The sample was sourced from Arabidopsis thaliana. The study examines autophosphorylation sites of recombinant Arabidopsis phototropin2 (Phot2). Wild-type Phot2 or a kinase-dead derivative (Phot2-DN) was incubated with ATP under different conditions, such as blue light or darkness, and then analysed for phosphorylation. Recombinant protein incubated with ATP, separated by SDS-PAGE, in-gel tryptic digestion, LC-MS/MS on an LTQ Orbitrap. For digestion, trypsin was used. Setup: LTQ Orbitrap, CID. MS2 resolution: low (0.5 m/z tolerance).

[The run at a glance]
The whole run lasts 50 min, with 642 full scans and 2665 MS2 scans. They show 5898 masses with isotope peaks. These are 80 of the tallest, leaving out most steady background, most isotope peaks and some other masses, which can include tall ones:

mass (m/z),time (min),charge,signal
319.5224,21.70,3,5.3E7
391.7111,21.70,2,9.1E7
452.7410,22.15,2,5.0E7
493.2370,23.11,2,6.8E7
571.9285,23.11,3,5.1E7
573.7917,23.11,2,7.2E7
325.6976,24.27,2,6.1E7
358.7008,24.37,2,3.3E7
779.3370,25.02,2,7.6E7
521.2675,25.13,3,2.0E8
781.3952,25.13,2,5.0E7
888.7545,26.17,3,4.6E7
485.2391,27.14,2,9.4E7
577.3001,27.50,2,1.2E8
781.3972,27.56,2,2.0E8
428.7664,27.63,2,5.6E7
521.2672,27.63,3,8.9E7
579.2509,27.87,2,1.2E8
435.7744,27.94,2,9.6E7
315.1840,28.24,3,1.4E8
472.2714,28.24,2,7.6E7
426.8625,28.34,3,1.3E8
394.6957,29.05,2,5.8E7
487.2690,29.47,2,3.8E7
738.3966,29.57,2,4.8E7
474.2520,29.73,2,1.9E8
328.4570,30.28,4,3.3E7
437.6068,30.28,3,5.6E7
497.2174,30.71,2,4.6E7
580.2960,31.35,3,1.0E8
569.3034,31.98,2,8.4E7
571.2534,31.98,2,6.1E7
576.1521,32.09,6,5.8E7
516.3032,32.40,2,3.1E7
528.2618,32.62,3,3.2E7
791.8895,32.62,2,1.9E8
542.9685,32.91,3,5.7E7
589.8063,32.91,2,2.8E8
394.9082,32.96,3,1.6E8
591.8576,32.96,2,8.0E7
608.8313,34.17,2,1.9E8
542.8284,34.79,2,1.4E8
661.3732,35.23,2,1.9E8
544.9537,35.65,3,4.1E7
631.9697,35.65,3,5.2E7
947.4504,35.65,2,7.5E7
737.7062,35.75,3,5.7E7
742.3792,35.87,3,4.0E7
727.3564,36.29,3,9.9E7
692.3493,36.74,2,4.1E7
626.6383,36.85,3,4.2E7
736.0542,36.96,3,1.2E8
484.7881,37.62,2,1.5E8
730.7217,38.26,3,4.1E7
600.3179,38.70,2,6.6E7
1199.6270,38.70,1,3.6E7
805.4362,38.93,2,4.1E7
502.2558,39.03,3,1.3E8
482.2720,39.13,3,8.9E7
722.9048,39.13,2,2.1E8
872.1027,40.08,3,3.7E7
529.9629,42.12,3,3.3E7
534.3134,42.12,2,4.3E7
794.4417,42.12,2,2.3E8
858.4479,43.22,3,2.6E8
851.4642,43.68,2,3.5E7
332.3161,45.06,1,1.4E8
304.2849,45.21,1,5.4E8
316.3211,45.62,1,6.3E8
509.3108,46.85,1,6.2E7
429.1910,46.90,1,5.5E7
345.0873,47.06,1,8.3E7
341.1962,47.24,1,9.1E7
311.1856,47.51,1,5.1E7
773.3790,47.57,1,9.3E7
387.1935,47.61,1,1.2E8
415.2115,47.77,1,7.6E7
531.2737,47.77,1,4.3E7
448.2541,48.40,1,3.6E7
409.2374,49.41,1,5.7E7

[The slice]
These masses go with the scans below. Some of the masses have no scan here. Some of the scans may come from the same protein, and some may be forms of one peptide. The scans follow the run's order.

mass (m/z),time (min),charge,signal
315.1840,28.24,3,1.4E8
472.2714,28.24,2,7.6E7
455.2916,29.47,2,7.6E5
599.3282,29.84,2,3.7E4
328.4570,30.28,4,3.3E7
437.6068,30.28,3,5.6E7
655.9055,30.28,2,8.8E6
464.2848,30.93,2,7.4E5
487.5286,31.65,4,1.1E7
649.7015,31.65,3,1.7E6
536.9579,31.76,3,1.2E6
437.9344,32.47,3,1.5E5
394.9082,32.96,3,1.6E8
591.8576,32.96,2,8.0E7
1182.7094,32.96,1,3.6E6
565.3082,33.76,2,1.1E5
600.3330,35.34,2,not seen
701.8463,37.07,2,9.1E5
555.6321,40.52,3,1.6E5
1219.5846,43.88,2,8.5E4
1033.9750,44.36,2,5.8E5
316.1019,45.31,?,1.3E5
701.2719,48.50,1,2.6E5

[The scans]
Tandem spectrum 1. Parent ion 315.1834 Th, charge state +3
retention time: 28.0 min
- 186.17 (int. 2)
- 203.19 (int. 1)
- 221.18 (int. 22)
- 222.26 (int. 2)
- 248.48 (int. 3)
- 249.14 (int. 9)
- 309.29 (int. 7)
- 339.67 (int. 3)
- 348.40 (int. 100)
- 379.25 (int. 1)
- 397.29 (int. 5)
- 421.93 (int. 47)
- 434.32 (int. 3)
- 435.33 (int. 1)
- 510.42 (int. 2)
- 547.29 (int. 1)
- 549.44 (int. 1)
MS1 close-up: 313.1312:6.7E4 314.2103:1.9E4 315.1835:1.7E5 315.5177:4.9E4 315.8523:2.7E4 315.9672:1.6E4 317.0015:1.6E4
Candidate: TFANILHK
ID confidence: fairly confident, 95%
Protein: Phototropin-2 (PHOT2, P93025)
Identified fragments:
397.29,y3
348.40,y6++
421.93,y7++
249.14,b2
434.32,b4
547.29,b5
221.18,a2
309.29,precursor-H2O+++

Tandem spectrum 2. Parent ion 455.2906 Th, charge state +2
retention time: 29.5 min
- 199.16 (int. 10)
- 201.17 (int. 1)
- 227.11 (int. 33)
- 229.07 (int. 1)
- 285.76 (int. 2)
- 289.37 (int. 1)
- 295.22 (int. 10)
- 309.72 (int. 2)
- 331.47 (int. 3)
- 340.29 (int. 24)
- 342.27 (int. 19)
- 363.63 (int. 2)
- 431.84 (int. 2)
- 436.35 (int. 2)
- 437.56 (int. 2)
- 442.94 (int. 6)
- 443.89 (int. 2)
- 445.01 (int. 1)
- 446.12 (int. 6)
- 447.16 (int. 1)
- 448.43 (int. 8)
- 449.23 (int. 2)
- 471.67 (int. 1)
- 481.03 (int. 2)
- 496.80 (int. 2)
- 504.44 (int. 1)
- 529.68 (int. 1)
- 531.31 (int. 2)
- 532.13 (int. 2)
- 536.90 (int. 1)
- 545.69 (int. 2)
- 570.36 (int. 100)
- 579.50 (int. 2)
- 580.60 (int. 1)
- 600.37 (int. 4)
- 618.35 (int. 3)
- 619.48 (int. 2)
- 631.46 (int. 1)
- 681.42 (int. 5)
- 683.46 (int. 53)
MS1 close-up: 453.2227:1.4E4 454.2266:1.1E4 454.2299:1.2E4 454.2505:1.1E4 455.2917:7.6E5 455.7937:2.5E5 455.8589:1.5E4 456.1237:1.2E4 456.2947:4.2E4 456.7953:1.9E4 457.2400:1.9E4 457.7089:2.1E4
Candidate: LIIPAAPSK
ID confidence: confident, 98%
Protein: Phototropin-2 (PHOT2, P93025)
Identified fragments:
331.47,y3
570.36,y6
683.46,y7
342.27,y7++
227.11,b2
340.29,b3
199.16,a2

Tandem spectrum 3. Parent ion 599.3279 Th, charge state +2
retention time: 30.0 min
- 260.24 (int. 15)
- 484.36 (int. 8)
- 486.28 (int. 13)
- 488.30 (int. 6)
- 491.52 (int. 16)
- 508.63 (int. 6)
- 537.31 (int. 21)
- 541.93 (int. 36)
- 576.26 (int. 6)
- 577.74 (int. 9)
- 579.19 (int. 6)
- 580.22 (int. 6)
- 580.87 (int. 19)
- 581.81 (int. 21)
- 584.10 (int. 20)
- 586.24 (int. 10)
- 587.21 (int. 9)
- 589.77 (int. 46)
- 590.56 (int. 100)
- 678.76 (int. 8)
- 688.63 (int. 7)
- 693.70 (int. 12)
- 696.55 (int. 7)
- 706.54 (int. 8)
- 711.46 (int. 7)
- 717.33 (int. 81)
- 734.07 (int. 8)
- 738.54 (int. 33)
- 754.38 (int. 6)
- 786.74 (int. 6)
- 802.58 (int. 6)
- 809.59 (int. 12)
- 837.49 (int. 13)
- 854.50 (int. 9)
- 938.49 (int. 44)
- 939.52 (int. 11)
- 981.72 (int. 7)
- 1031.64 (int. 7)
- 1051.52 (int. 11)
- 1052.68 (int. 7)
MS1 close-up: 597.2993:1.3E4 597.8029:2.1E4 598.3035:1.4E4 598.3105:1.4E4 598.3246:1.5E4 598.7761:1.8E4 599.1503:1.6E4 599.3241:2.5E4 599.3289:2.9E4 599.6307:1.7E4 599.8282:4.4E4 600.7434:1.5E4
Candidate: DTGSVHLVELK
ID confidence: confident, 99%
Protein: Phototropin-2 (PHOT2, P93025)
Identified fragments:
260.24,y2
488.30,y4
738.54,y6
837.49,y7
981.72,y9
491.52,y9++
541.93,y10++
809.59,b8
938.49,b9
1051.52,b10
579.19,b6-H2O
590.56,precursor-H2O++
939.52,b9 iso1
1052.68,b10 iso1

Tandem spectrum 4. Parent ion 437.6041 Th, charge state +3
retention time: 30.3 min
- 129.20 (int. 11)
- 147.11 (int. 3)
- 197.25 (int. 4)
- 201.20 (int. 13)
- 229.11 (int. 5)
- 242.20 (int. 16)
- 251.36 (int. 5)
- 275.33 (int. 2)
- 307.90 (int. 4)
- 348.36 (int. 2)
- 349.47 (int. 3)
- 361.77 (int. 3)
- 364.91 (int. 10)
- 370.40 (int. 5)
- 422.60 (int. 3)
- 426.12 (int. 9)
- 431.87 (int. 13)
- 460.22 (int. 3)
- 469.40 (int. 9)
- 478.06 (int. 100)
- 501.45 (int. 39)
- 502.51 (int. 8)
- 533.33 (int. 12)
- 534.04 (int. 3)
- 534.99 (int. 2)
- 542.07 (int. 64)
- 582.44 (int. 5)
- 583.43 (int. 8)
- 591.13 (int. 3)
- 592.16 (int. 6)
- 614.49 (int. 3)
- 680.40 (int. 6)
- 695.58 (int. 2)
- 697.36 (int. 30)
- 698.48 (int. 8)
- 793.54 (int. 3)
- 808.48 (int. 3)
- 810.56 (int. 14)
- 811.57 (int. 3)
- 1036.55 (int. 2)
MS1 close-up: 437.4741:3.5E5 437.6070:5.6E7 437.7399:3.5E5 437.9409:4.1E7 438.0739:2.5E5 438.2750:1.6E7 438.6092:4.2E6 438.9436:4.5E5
Candidate: DLKPENILLKK
ID confidence: confident, 99%
Protein: Phototropin-2 (PHOT2, P93025)
Identified fragments:
147.11,y1
275.33,y2
501.45,y4
251.36,y4++
614.49,y5
307.90,y5++
364.91,y6++
478.06,y8++
542.07,y9++
361.77,y9+++
229.11,b2
583.43,b5
697.36,b6
349.47,b6++
810.56,b7
1036.55,b9
129.20,y1-H2O
370.40,y3-H2O
680.40,b6-NH3
793.54,b7-NH3
201.20,a2
533.33,y9-H2O++ or y9-NH3++
431.87,precursor-H2O+++
502.51,y4 iso1
698.48,b6 iso1
811.57,b7 iso1

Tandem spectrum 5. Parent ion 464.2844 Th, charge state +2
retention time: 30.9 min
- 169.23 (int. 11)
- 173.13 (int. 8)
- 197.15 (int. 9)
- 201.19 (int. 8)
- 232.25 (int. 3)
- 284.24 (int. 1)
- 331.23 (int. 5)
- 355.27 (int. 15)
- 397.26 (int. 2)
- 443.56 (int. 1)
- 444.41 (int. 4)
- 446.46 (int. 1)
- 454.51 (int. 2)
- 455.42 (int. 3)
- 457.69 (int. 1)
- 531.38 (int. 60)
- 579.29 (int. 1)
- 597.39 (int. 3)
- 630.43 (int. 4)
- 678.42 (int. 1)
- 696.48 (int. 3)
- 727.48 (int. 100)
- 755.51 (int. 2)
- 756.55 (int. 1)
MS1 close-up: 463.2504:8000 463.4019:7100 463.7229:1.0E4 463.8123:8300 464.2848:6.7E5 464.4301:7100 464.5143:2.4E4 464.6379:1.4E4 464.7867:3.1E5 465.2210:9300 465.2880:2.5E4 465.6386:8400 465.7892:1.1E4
Candidate: SIPVSLVGR
ID confidence: confident, 99%
Protein: Phototropin-2 (PHOT2, P93025)
Identified fragments:
232.25,y2
331.23,y3
444.41,y4
531.38,y5
630.43,y6
727.48,y7
201.19,b2
397.26,b4
597.39,b6
696.48,b7
355.27,y7-H2O++
678.42,b7-H2O
173.13,a2
455.42,precursor-H2O++

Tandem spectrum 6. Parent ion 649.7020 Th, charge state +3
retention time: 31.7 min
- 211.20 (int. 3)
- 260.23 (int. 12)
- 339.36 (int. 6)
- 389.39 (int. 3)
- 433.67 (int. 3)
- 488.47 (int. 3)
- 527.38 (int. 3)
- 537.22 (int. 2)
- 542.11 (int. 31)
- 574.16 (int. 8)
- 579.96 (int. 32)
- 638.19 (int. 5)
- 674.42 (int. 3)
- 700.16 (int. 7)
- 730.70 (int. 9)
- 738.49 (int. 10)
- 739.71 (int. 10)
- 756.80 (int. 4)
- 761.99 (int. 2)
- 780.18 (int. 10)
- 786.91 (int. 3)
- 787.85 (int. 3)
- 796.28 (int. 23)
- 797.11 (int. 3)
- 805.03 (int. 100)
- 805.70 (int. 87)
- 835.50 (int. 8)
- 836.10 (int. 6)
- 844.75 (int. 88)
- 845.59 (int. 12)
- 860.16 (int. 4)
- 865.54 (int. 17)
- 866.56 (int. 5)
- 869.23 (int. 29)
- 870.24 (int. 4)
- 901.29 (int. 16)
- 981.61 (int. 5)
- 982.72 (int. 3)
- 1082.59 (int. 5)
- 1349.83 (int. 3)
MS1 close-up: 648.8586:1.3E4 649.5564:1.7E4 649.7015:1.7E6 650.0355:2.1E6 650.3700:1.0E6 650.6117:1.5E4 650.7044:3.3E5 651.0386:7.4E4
Relative to scan 3, the neutral mass is about 749.44 Da heavier. Shared peaks include scan 3's y2, y4, y6, y9 and y10++.
Candidate: PIKPLGSGDTGSVHLVELK
ID confidence: confident, 99%
Protein: Phototropin-2 (PHOT2, P93025)
Identified fragments:
260.23,y2
389.39,y3
488.47,y4
738.49,y6
981.61,y9
1082.59,y10
542.11,y10++
700.16,y14++
805.03,y16++
537.22,y16+++
869.23,y17++
579.96,y17+++
211.20,b2
339.36,b3
865.54,b9
730.70,b15++
780.18,b16++
844.75,b17++
901.29,b18++
860.16,y17-H2O++
835.50,b17-H2O++
796.28,y16-H2O++ or y16-NH3++
866.56,b9 iso1
982.72,y9 iso1

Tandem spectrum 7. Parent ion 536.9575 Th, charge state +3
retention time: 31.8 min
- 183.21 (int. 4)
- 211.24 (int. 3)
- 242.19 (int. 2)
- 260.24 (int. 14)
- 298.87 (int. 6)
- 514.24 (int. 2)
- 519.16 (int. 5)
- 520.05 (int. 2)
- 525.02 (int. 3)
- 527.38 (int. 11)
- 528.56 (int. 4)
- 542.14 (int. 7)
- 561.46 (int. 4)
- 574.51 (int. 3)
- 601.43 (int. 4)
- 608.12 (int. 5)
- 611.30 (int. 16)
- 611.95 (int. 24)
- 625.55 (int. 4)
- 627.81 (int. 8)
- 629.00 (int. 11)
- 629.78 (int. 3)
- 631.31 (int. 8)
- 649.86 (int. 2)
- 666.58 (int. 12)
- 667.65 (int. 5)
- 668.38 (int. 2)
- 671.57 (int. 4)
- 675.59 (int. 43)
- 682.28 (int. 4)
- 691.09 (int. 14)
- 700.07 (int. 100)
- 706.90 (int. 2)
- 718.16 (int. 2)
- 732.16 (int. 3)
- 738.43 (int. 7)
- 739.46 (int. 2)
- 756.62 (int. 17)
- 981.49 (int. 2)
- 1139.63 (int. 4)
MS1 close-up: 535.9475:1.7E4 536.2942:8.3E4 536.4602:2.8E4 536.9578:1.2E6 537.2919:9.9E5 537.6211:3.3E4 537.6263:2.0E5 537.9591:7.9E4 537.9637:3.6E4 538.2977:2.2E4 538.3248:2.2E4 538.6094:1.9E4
Compared with scan 6, the neutral mass is about 338.23 Da lighter. Recurring here: that scan's b2, y2, y6, y9, y10++ and y14++. Moved by the same mass, divided by the ion's charge: that scan's b9 to 527.38 (b6 here), b15++ to 561.46 (b12++ here), b17++ to 675.59 (b14++ here), b18++ to 732.16 (b15++ here).
Candidate: PLGSGDTGSVHLVELK
ID confidence: confident, 99%
Protein: Phototropin-2 (PHOT2, P93025)
Identified fragments:
260.24,y2
601.43,y5
738.43,y6
981.49,y9
542.14,y10++
627.81,y12++
671.57,y13++
700.07,y14++
756.62,y15++
211.24,b2
527.38,b6
561.46,b12++
675.59,b14++
732.16,b15++
242.19,y2-H2O
691.09,y14-H2O++
666.58,b14-H2O++
183.21,a2
611.30,b13++ or b7-NH3
528.56,b6 iso1
739.46,y6 iso1

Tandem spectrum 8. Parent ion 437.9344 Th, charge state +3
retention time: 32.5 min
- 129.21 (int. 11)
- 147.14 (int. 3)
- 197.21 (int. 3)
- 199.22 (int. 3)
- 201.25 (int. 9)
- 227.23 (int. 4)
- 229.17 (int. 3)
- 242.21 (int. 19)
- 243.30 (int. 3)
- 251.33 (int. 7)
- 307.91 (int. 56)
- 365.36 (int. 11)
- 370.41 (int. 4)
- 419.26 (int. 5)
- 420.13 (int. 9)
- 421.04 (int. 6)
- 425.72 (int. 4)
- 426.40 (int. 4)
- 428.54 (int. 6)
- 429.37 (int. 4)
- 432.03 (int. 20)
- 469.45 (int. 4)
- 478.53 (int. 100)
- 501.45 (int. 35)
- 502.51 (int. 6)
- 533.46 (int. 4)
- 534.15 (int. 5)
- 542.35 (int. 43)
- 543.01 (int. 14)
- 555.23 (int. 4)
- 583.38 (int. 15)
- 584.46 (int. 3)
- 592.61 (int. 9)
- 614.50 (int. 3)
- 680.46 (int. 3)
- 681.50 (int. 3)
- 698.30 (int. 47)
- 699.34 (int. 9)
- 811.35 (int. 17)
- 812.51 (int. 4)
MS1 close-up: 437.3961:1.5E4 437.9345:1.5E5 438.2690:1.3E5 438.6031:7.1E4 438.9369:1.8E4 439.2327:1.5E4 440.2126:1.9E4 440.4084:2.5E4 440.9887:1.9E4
Relative to scan 4, the neutral mass is about 0.99 Da heavier. The peaks in common include that scan's y1, y4, y4++, y5, y5++, y6++, y8++ and y9++.
Candidate: DLKPEN[Deamidated]ILLKK
ID confidence: confident, 98%
Protein: Phototropin-2 (PHOT2, P93025)
Identified fragments:
147.14,y1
501.45,y4
251.33,y4++
614.50,y5
307.91,y5++
365.36,y6++
478.53,y8++
542.35,y9++
229.17,b2
698.30,b6
811.35,b7
129.21,y1-H2O
201.25,a2
583.38,b5 or b10++
432.03,precursor-H2O+++
502.51,y4 iso1
699.34,b6 iso1
812.51,b7 iso1

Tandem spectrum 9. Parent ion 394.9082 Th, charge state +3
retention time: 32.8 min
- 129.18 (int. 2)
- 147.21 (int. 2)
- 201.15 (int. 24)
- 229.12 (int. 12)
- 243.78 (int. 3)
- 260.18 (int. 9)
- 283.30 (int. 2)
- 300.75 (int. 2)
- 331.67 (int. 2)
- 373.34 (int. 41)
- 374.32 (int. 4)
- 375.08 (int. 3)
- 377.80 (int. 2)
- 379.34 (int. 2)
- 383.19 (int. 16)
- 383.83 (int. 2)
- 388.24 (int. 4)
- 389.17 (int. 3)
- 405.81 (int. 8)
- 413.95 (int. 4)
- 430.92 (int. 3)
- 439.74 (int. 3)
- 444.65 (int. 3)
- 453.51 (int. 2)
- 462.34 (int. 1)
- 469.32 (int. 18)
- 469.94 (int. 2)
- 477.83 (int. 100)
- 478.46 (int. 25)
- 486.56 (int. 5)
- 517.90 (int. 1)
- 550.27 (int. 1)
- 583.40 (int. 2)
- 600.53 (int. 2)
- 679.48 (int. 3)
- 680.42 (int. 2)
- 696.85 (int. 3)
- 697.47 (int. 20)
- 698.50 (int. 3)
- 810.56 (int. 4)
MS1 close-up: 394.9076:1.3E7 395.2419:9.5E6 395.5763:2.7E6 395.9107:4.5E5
Compared with scan 4, this peptide measures about 128.09 Da lighter. Shared peaks include that scan's b2, b5, b6 and b7. Moved by the same mass, divided by the ion's charge: that scan's y4 to 373.34 (y3 here), y5 to 486.56 (y4 here), y5++ to 243.78 (y4++ here), y8++ to 413.95 (y7++ here), y9++ to 477.83 (y8++ here).
Candidate: DLKPENILLK
ID confidence: confident, 99%
Protein: Phototropin-2 (PHOT2, P93025)
Identified fragments:
260.18,y2
373.34,y3
486.56,y4
243.78,y4++
600.53,y5
413.95,y7++
477.83,y8++
229.12,b2
583.40,b5
697.47,b6
810.56,b7
405.81,b7++
129.18,y1-H2O
679.48,b6-H2O
201.15,a2
374.32,y3 iso1
698.50,b6 iso1

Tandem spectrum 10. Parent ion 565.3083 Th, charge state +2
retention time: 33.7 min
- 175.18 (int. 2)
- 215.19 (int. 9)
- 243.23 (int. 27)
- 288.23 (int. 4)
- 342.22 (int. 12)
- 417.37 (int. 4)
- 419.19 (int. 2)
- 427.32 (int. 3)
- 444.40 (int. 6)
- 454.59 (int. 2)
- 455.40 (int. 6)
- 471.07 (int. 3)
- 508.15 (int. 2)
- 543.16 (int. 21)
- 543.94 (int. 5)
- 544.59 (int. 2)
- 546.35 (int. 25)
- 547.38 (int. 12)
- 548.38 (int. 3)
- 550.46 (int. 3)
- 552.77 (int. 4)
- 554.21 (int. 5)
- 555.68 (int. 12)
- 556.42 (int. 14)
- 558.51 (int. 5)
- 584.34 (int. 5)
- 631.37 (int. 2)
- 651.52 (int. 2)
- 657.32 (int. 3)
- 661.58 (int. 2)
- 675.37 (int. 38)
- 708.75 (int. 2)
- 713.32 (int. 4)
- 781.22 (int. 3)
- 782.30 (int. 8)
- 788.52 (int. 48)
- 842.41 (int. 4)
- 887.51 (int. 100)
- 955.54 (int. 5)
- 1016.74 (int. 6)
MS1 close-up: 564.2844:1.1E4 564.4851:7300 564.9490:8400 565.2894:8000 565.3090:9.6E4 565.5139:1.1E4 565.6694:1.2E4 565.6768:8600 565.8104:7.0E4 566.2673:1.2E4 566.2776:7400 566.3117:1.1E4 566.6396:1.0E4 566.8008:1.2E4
Candidate: NKLAELEEAL
ID confidence: doubtful, 30%
Also possible: KDINLEELR [doubtful, 10%]
More than one peptide fits the precursor and some of the fragments.
Protein: Keratin, type II cytoskeletal 5 (KRT5, P13647, Homo sapiens) (or a close relative), a common contaminant, if the peptide is right
Identified fragments for the first candidate:
887.51,y8
243.23,b2
427.32,b4
651.52,b6-H2O
215.19,a2

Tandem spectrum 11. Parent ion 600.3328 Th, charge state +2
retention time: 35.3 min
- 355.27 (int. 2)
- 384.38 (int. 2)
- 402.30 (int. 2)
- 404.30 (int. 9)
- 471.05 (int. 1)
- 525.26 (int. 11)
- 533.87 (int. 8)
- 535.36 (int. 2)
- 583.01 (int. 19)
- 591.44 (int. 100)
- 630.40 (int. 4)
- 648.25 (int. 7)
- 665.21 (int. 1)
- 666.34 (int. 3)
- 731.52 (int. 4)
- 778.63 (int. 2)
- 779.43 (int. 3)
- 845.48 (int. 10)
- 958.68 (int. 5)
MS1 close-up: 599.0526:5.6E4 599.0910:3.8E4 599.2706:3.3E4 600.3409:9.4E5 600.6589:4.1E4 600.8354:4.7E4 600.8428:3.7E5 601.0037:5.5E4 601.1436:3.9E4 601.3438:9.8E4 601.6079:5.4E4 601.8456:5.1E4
Candidate: QLINTLLNRD
ID confidence: confident, 99%
Protein: Phototropin-2 (PHOT2, P93025)
Identified fragments:
404.30,y3
630.40,y5
731.52,y6
845.48,y7
958.68,y8
355.27,b3
533.87,b9++
666.34,b6-NH3
778.63,b7-H2O
779.43,b7-NH3
591.44,precursor-H2O++

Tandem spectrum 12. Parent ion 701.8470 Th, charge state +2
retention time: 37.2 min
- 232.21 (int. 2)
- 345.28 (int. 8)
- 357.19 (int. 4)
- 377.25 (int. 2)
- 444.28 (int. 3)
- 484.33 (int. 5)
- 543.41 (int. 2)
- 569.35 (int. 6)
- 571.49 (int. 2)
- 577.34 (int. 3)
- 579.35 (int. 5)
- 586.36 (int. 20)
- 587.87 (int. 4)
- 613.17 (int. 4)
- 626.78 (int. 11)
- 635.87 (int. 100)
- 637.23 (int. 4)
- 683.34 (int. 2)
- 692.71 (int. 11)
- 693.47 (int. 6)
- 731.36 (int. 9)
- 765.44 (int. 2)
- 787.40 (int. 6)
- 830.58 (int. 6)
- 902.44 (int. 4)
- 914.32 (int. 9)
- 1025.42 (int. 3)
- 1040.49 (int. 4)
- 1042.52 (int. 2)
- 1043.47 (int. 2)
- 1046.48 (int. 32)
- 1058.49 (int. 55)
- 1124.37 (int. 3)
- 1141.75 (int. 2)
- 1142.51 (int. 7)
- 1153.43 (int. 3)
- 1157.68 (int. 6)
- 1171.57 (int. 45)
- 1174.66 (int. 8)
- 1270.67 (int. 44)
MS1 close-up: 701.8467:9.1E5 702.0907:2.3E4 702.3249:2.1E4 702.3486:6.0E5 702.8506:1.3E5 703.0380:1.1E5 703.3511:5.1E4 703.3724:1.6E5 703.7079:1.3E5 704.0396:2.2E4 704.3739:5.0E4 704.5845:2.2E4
Candidate: DIKWEDDGVLVN
ID confidence: confident, 99%
Protein: Phototropin-2 (PHOT2, P93025)
Identified fragments:
232.21,y2
345.28,y3
444.28,y4
731.36,y7
1046.48,y9
1174.66,y10
587.87,y10++
357.19,b3
543.41,b4
787.40,b6
902.44,b7
1058.49,b9
1171.57,b10
586.36,b10++
1270.67,b11
635.87,b11++
484.33,y5-NH3
1157.68,y10-NH3
1040.49,b9-H2O
1153.43,b10-H2O
626.78,b11-H2O++
692.71,precursor-H2O++

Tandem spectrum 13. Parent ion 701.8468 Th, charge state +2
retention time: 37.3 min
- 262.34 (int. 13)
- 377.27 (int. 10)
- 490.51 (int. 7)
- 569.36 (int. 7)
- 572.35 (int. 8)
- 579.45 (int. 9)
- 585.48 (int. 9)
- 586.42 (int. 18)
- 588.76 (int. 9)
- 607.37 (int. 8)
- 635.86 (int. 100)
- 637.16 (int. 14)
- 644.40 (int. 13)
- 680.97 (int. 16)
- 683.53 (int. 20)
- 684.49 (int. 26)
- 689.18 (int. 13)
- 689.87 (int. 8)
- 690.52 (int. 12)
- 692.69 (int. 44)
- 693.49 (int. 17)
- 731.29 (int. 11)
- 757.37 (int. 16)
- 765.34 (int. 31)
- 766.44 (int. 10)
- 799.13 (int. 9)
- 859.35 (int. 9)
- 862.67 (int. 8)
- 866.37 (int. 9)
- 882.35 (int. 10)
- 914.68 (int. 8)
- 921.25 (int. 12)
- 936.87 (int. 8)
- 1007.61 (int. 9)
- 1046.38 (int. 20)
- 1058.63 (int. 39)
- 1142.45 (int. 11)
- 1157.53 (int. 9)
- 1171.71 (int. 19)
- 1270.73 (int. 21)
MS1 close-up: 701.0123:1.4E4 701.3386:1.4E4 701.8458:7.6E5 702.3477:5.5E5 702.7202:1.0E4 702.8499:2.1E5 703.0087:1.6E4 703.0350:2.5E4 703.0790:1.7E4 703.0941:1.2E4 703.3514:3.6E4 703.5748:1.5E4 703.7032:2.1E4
The same precursor as scan 12 and at about the same time. Shared peaks include scan 12's b9, b10, b10++, b11, b11++, y7 and y9.
Candidate: DIKWEDDGVLVN
ID confidence: confident, 99%
Protein: Phototropin-2 (PHOT2, P93025)
Identified fragments:
731.29,y7
1046.38,y9
1058.63,b9
1171.71,b10
586.42,b10++
1270.73,b11
635.86,b11++
644.40,a5 or y11++
692.69,precursor-H2O++

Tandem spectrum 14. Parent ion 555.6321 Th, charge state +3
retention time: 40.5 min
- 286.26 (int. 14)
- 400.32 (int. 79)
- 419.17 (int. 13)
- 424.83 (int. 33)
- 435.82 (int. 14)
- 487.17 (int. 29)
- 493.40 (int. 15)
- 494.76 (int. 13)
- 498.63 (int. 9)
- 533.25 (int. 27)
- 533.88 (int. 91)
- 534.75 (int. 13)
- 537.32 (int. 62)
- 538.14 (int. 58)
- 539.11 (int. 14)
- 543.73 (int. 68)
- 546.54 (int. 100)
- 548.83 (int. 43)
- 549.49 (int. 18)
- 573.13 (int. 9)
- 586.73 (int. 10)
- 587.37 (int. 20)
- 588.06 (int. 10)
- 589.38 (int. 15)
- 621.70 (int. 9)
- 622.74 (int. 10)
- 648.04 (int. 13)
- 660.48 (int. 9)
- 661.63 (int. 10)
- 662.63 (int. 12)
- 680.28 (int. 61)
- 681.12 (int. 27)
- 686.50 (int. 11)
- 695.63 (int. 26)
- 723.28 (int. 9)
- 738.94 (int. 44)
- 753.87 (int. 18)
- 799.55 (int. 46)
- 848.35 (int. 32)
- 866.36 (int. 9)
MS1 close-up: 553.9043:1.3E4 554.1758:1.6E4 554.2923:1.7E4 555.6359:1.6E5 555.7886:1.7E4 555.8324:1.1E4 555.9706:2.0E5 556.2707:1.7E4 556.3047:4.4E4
Candidate: GMSPPPLDAPLSIIEK
ID confidence: fairly confident, 90%
Protein: Phototropin-2 (PHOT2, P93025)
Identified fragments:
589.38,y5
799.55,y7
400.32,y7++
435.82,y8++
493.40,y9++
738.94,y14++
680.28,b7
866.36,b9
424.83,b9-H2O++
686.50,b14-H2O++ or y13-H2O++
695.63,y13++ or b14++
681.12,b7 iso1

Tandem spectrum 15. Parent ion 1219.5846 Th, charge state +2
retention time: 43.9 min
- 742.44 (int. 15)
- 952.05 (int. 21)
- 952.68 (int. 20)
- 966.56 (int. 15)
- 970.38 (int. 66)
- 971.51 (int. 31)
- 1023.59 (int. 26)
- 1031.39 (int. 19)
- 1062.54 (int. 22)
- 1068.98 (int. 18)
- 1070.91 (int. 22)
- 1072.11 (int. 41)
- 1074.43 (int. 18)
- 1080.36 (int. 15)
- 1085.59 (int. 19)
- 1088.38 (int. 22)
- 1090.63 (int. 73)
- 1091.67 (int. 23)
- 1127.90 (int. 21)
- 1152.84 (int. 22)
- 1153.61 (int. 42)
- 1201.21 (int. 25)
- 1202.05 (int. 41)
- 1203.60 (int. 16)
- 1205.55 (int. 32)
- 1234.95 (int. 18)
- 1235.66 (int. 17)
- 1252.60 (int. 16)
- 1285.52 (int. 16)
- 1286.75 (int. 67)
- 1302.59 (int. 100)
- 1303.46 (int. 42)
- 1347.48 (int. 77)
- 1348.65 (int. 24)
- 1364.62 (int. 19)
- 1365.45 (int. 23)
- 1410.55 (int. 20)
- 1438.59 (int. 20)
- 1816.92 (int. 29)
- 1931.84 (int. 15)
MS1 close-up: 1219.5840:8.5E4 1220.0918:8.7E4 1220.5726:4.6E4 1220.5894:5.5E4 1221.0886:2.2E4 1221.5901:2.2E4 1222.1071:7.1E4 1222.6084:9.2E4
Candidate: DIKW[Oxidation]EDDGVLVNSTDLDIDLF
ID confidence: doubtful, 35%
Protein: Phototropin-2 (PHOT2, P93025), if the peptide is right
Identified fragments:
1152.84,y10
1364.62,y12
1074.43,b9
1286.75,b11
1816.92,b16
1931.84,b17
966.56,b17++

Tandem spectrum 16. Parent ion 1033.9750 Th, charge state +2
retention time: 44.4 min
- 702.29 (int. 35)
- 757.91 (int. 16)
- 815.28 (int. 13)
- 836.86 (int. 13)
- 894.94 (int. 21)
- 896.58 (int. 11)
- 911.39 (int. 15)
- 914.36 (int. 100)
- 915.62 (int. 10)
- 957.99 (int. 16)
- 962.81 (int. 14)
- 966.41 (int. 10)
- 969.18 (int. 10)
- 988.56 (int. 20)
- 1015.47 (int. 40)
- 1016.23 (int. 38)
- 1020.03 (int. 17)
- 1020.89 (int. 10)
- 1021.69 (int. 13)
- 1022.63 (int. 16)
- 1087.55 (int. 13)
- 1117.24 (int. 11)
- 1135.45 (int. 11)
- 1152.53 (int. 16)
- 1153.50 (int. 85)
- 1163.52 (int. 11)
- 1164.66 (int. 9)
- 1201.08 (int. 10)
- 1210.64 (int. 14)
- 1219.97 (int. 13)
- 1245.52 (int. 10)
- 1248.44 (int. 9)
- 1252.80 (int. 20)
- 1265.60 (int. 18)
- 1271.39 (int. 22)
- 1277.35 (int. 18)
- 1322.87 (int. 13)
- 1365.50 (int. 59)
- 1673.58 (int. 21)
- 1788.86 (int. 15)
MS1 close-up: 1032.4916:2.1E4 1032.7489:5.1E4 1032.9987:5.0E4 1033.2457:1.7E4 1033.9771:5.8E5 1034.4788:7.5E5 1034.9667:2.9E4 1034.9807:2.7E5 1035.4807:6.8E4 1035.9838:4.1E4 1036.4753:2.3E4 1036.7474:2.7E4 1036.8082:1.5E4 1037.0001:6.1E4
Candidate: WEDDGVLVN[Deamidated]STDLDIDLF
ID confidence: leaning, 75%
Protein: Phototropin-2 (PHOT2, P93025), if the peptide is right
Identified fragments:
1153.50,y10
1365.50,y12
702.29,b6
815.28,b7
914.36,b8
1673.58,b15
1788.86,b16
1135.45,y10-H2O

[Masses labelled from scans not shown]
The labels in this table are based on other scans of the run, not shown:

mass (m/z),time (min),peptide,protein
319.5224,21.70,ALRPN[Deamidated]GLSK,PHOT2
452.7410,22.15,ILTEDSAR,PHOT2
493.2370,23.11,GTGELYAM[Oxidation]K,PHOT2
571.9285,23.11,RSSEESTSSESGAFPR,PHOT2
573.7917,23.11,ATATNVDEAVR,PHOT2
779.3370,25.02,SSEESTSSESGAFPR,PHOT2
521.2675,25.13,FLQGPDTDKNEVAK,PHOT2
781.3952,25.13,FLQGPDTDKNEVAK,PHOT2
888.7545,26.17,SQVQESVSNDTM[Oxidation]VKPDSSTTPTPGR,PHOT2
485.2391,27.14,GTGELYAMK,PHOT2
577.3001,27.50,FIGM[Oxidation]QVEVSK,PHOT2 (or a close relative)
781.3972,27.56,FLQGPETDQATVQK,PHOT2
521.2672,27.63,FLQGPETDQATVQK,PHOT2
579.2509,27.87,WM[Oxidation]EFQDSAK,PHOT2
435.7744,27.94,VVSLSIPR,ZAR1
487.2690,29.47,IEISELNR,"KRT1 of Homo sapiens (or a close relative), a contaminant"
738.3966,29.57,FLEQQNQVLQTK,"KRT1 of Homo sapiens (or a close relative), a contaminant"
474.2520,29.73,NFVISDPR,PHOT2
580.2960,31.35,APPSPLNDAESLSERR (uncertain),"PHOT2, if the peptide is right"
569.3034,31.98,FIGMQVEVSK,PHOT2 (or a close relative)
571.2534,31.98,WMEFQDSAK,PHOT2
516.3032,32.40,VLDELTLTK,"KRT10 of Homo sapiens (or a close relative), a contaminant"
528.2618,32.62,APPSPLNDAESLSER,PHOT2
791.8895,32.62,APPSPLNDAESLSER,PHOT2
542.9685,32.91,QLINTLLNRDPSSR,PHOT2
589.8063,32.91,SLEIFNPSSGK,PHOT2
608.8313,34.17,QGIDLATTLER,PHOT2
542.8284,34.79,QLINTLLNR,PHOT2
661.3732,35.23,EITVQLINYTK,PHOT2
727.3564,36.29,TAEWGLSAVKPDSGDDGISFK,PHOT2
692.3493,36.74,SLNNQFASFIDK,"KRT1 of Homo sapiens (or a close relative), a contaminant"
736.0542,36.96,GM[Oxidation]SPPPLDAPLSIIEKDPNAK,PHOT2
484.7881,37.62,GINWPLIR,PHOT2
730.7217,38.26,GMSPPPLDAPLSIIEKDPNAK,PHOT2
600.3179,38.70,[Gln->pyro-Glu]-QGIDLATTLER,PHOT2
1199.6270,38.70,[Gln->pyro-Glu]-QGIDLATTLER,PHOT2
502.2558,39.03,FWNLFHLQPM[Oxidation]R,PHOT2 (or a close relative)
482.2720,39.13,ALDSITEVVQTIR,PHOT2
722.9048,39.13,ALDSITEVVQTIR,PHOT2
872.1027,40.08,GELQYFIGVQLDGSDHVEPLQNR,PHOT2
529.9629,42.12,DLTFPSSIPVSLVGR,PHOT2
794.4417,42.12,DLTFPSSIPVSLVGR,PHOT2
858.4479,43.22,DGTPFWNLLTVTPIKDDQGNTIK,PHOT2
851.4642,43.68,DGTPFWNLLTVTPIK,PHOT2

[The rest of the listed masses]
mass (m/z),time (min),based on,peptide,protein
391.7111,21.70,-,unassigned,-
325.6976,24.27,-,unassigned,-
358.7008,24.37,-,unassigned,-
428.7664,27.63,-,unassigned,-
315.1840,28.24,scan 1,TFANILHK,PHOT2
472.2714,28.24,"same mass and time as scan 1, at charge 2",TFANILHK,PHOT2
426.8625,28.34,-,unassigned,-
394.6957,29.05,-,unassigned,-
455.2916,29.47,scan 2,LIIPAAPSK,PHOT2
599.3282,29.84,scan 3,DTGSVHLVELK,PHOT2
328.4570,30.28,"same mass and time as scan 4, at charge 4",DLKPENILLKK,PHOT2
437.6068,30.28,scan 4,DLKPENILLKK,PHOT2
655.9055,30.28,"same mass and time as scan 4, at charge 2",DLKPENILLKK,PHOT2
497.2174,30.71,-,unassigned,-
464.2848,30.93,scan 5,SIPVSLVGR,PHOT2
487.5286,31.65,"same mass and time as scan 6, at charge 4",PIKPLGSGDTGSVHLVELK,PHOT2
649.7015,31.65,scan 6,PIKPLGSGDTGSVHLVELK,PHOT2
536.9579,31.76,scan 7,PLGSGDTGSVHLVELK,PHOT2
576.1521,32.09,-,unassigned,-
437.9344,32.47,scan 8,DLKPEN[Deamidated]ILLKK,PHOT2
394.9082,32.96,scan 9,DLKPENILLK,PHOT2
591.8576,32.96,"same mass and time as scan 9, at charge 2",DLKPENILLK,PHOT2
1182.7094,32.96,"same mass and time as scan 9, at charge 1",DLKPENILLK,PHOT2
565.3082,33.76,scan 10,NKLAELEEAL (only a guess),"KRT5 of Homo sapiens (or a close relative), a contaminant, if the peptide is right"
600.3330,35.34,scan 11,QLINTLLNRD,PHOT2
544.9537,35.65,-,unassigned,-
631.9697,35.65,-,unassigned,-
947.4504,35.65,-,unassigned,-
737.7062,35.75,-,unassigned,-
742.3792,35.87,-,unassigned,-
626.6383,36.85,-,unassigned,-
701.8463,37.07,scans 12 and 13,DIKWEDDGVLVN,PHOT2
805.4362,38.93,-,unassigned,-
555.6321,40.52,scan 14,GMSPPPLDAPLSIIEK,PHOT2
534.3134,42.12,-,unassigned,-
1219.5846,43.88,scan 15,DIKW[Oxidation]EDDGVLVNSTDLDIDLF (only a guess),"PHOT2, if the peptide is right"
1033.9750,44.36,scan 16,WEDDGVLVN[Deamidated]STDLDIDLF (uncertain),"PHOT2, if the peptide is right"
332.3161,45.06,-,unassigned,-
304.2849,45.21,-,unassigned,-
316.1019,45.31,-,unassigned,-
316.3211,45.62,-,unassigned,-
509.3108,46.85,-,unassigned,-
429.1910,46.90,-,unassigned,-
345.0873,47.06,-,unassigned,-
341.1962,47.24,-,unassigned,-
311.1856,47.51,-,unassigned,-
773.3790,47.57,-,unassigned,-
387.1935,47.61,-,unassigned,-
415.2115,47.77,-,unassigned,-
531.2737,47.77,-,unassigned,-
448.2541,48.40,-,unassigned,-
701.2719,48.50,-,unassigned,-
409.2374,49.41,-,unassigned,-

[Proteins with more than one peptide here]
- Scans 1, 2, 3, 4, 5, 6, 7, 8, 9, 11, 12, 13 and 14: 11 peptides of Phototropin-2 (PHOT2, P93025). These scans cover residues 579-597, 702-712, 733-741, 812-819, 826-844, 874-889 and 895-906 of its 915 residues. Scans 15 and 16 may belong here too.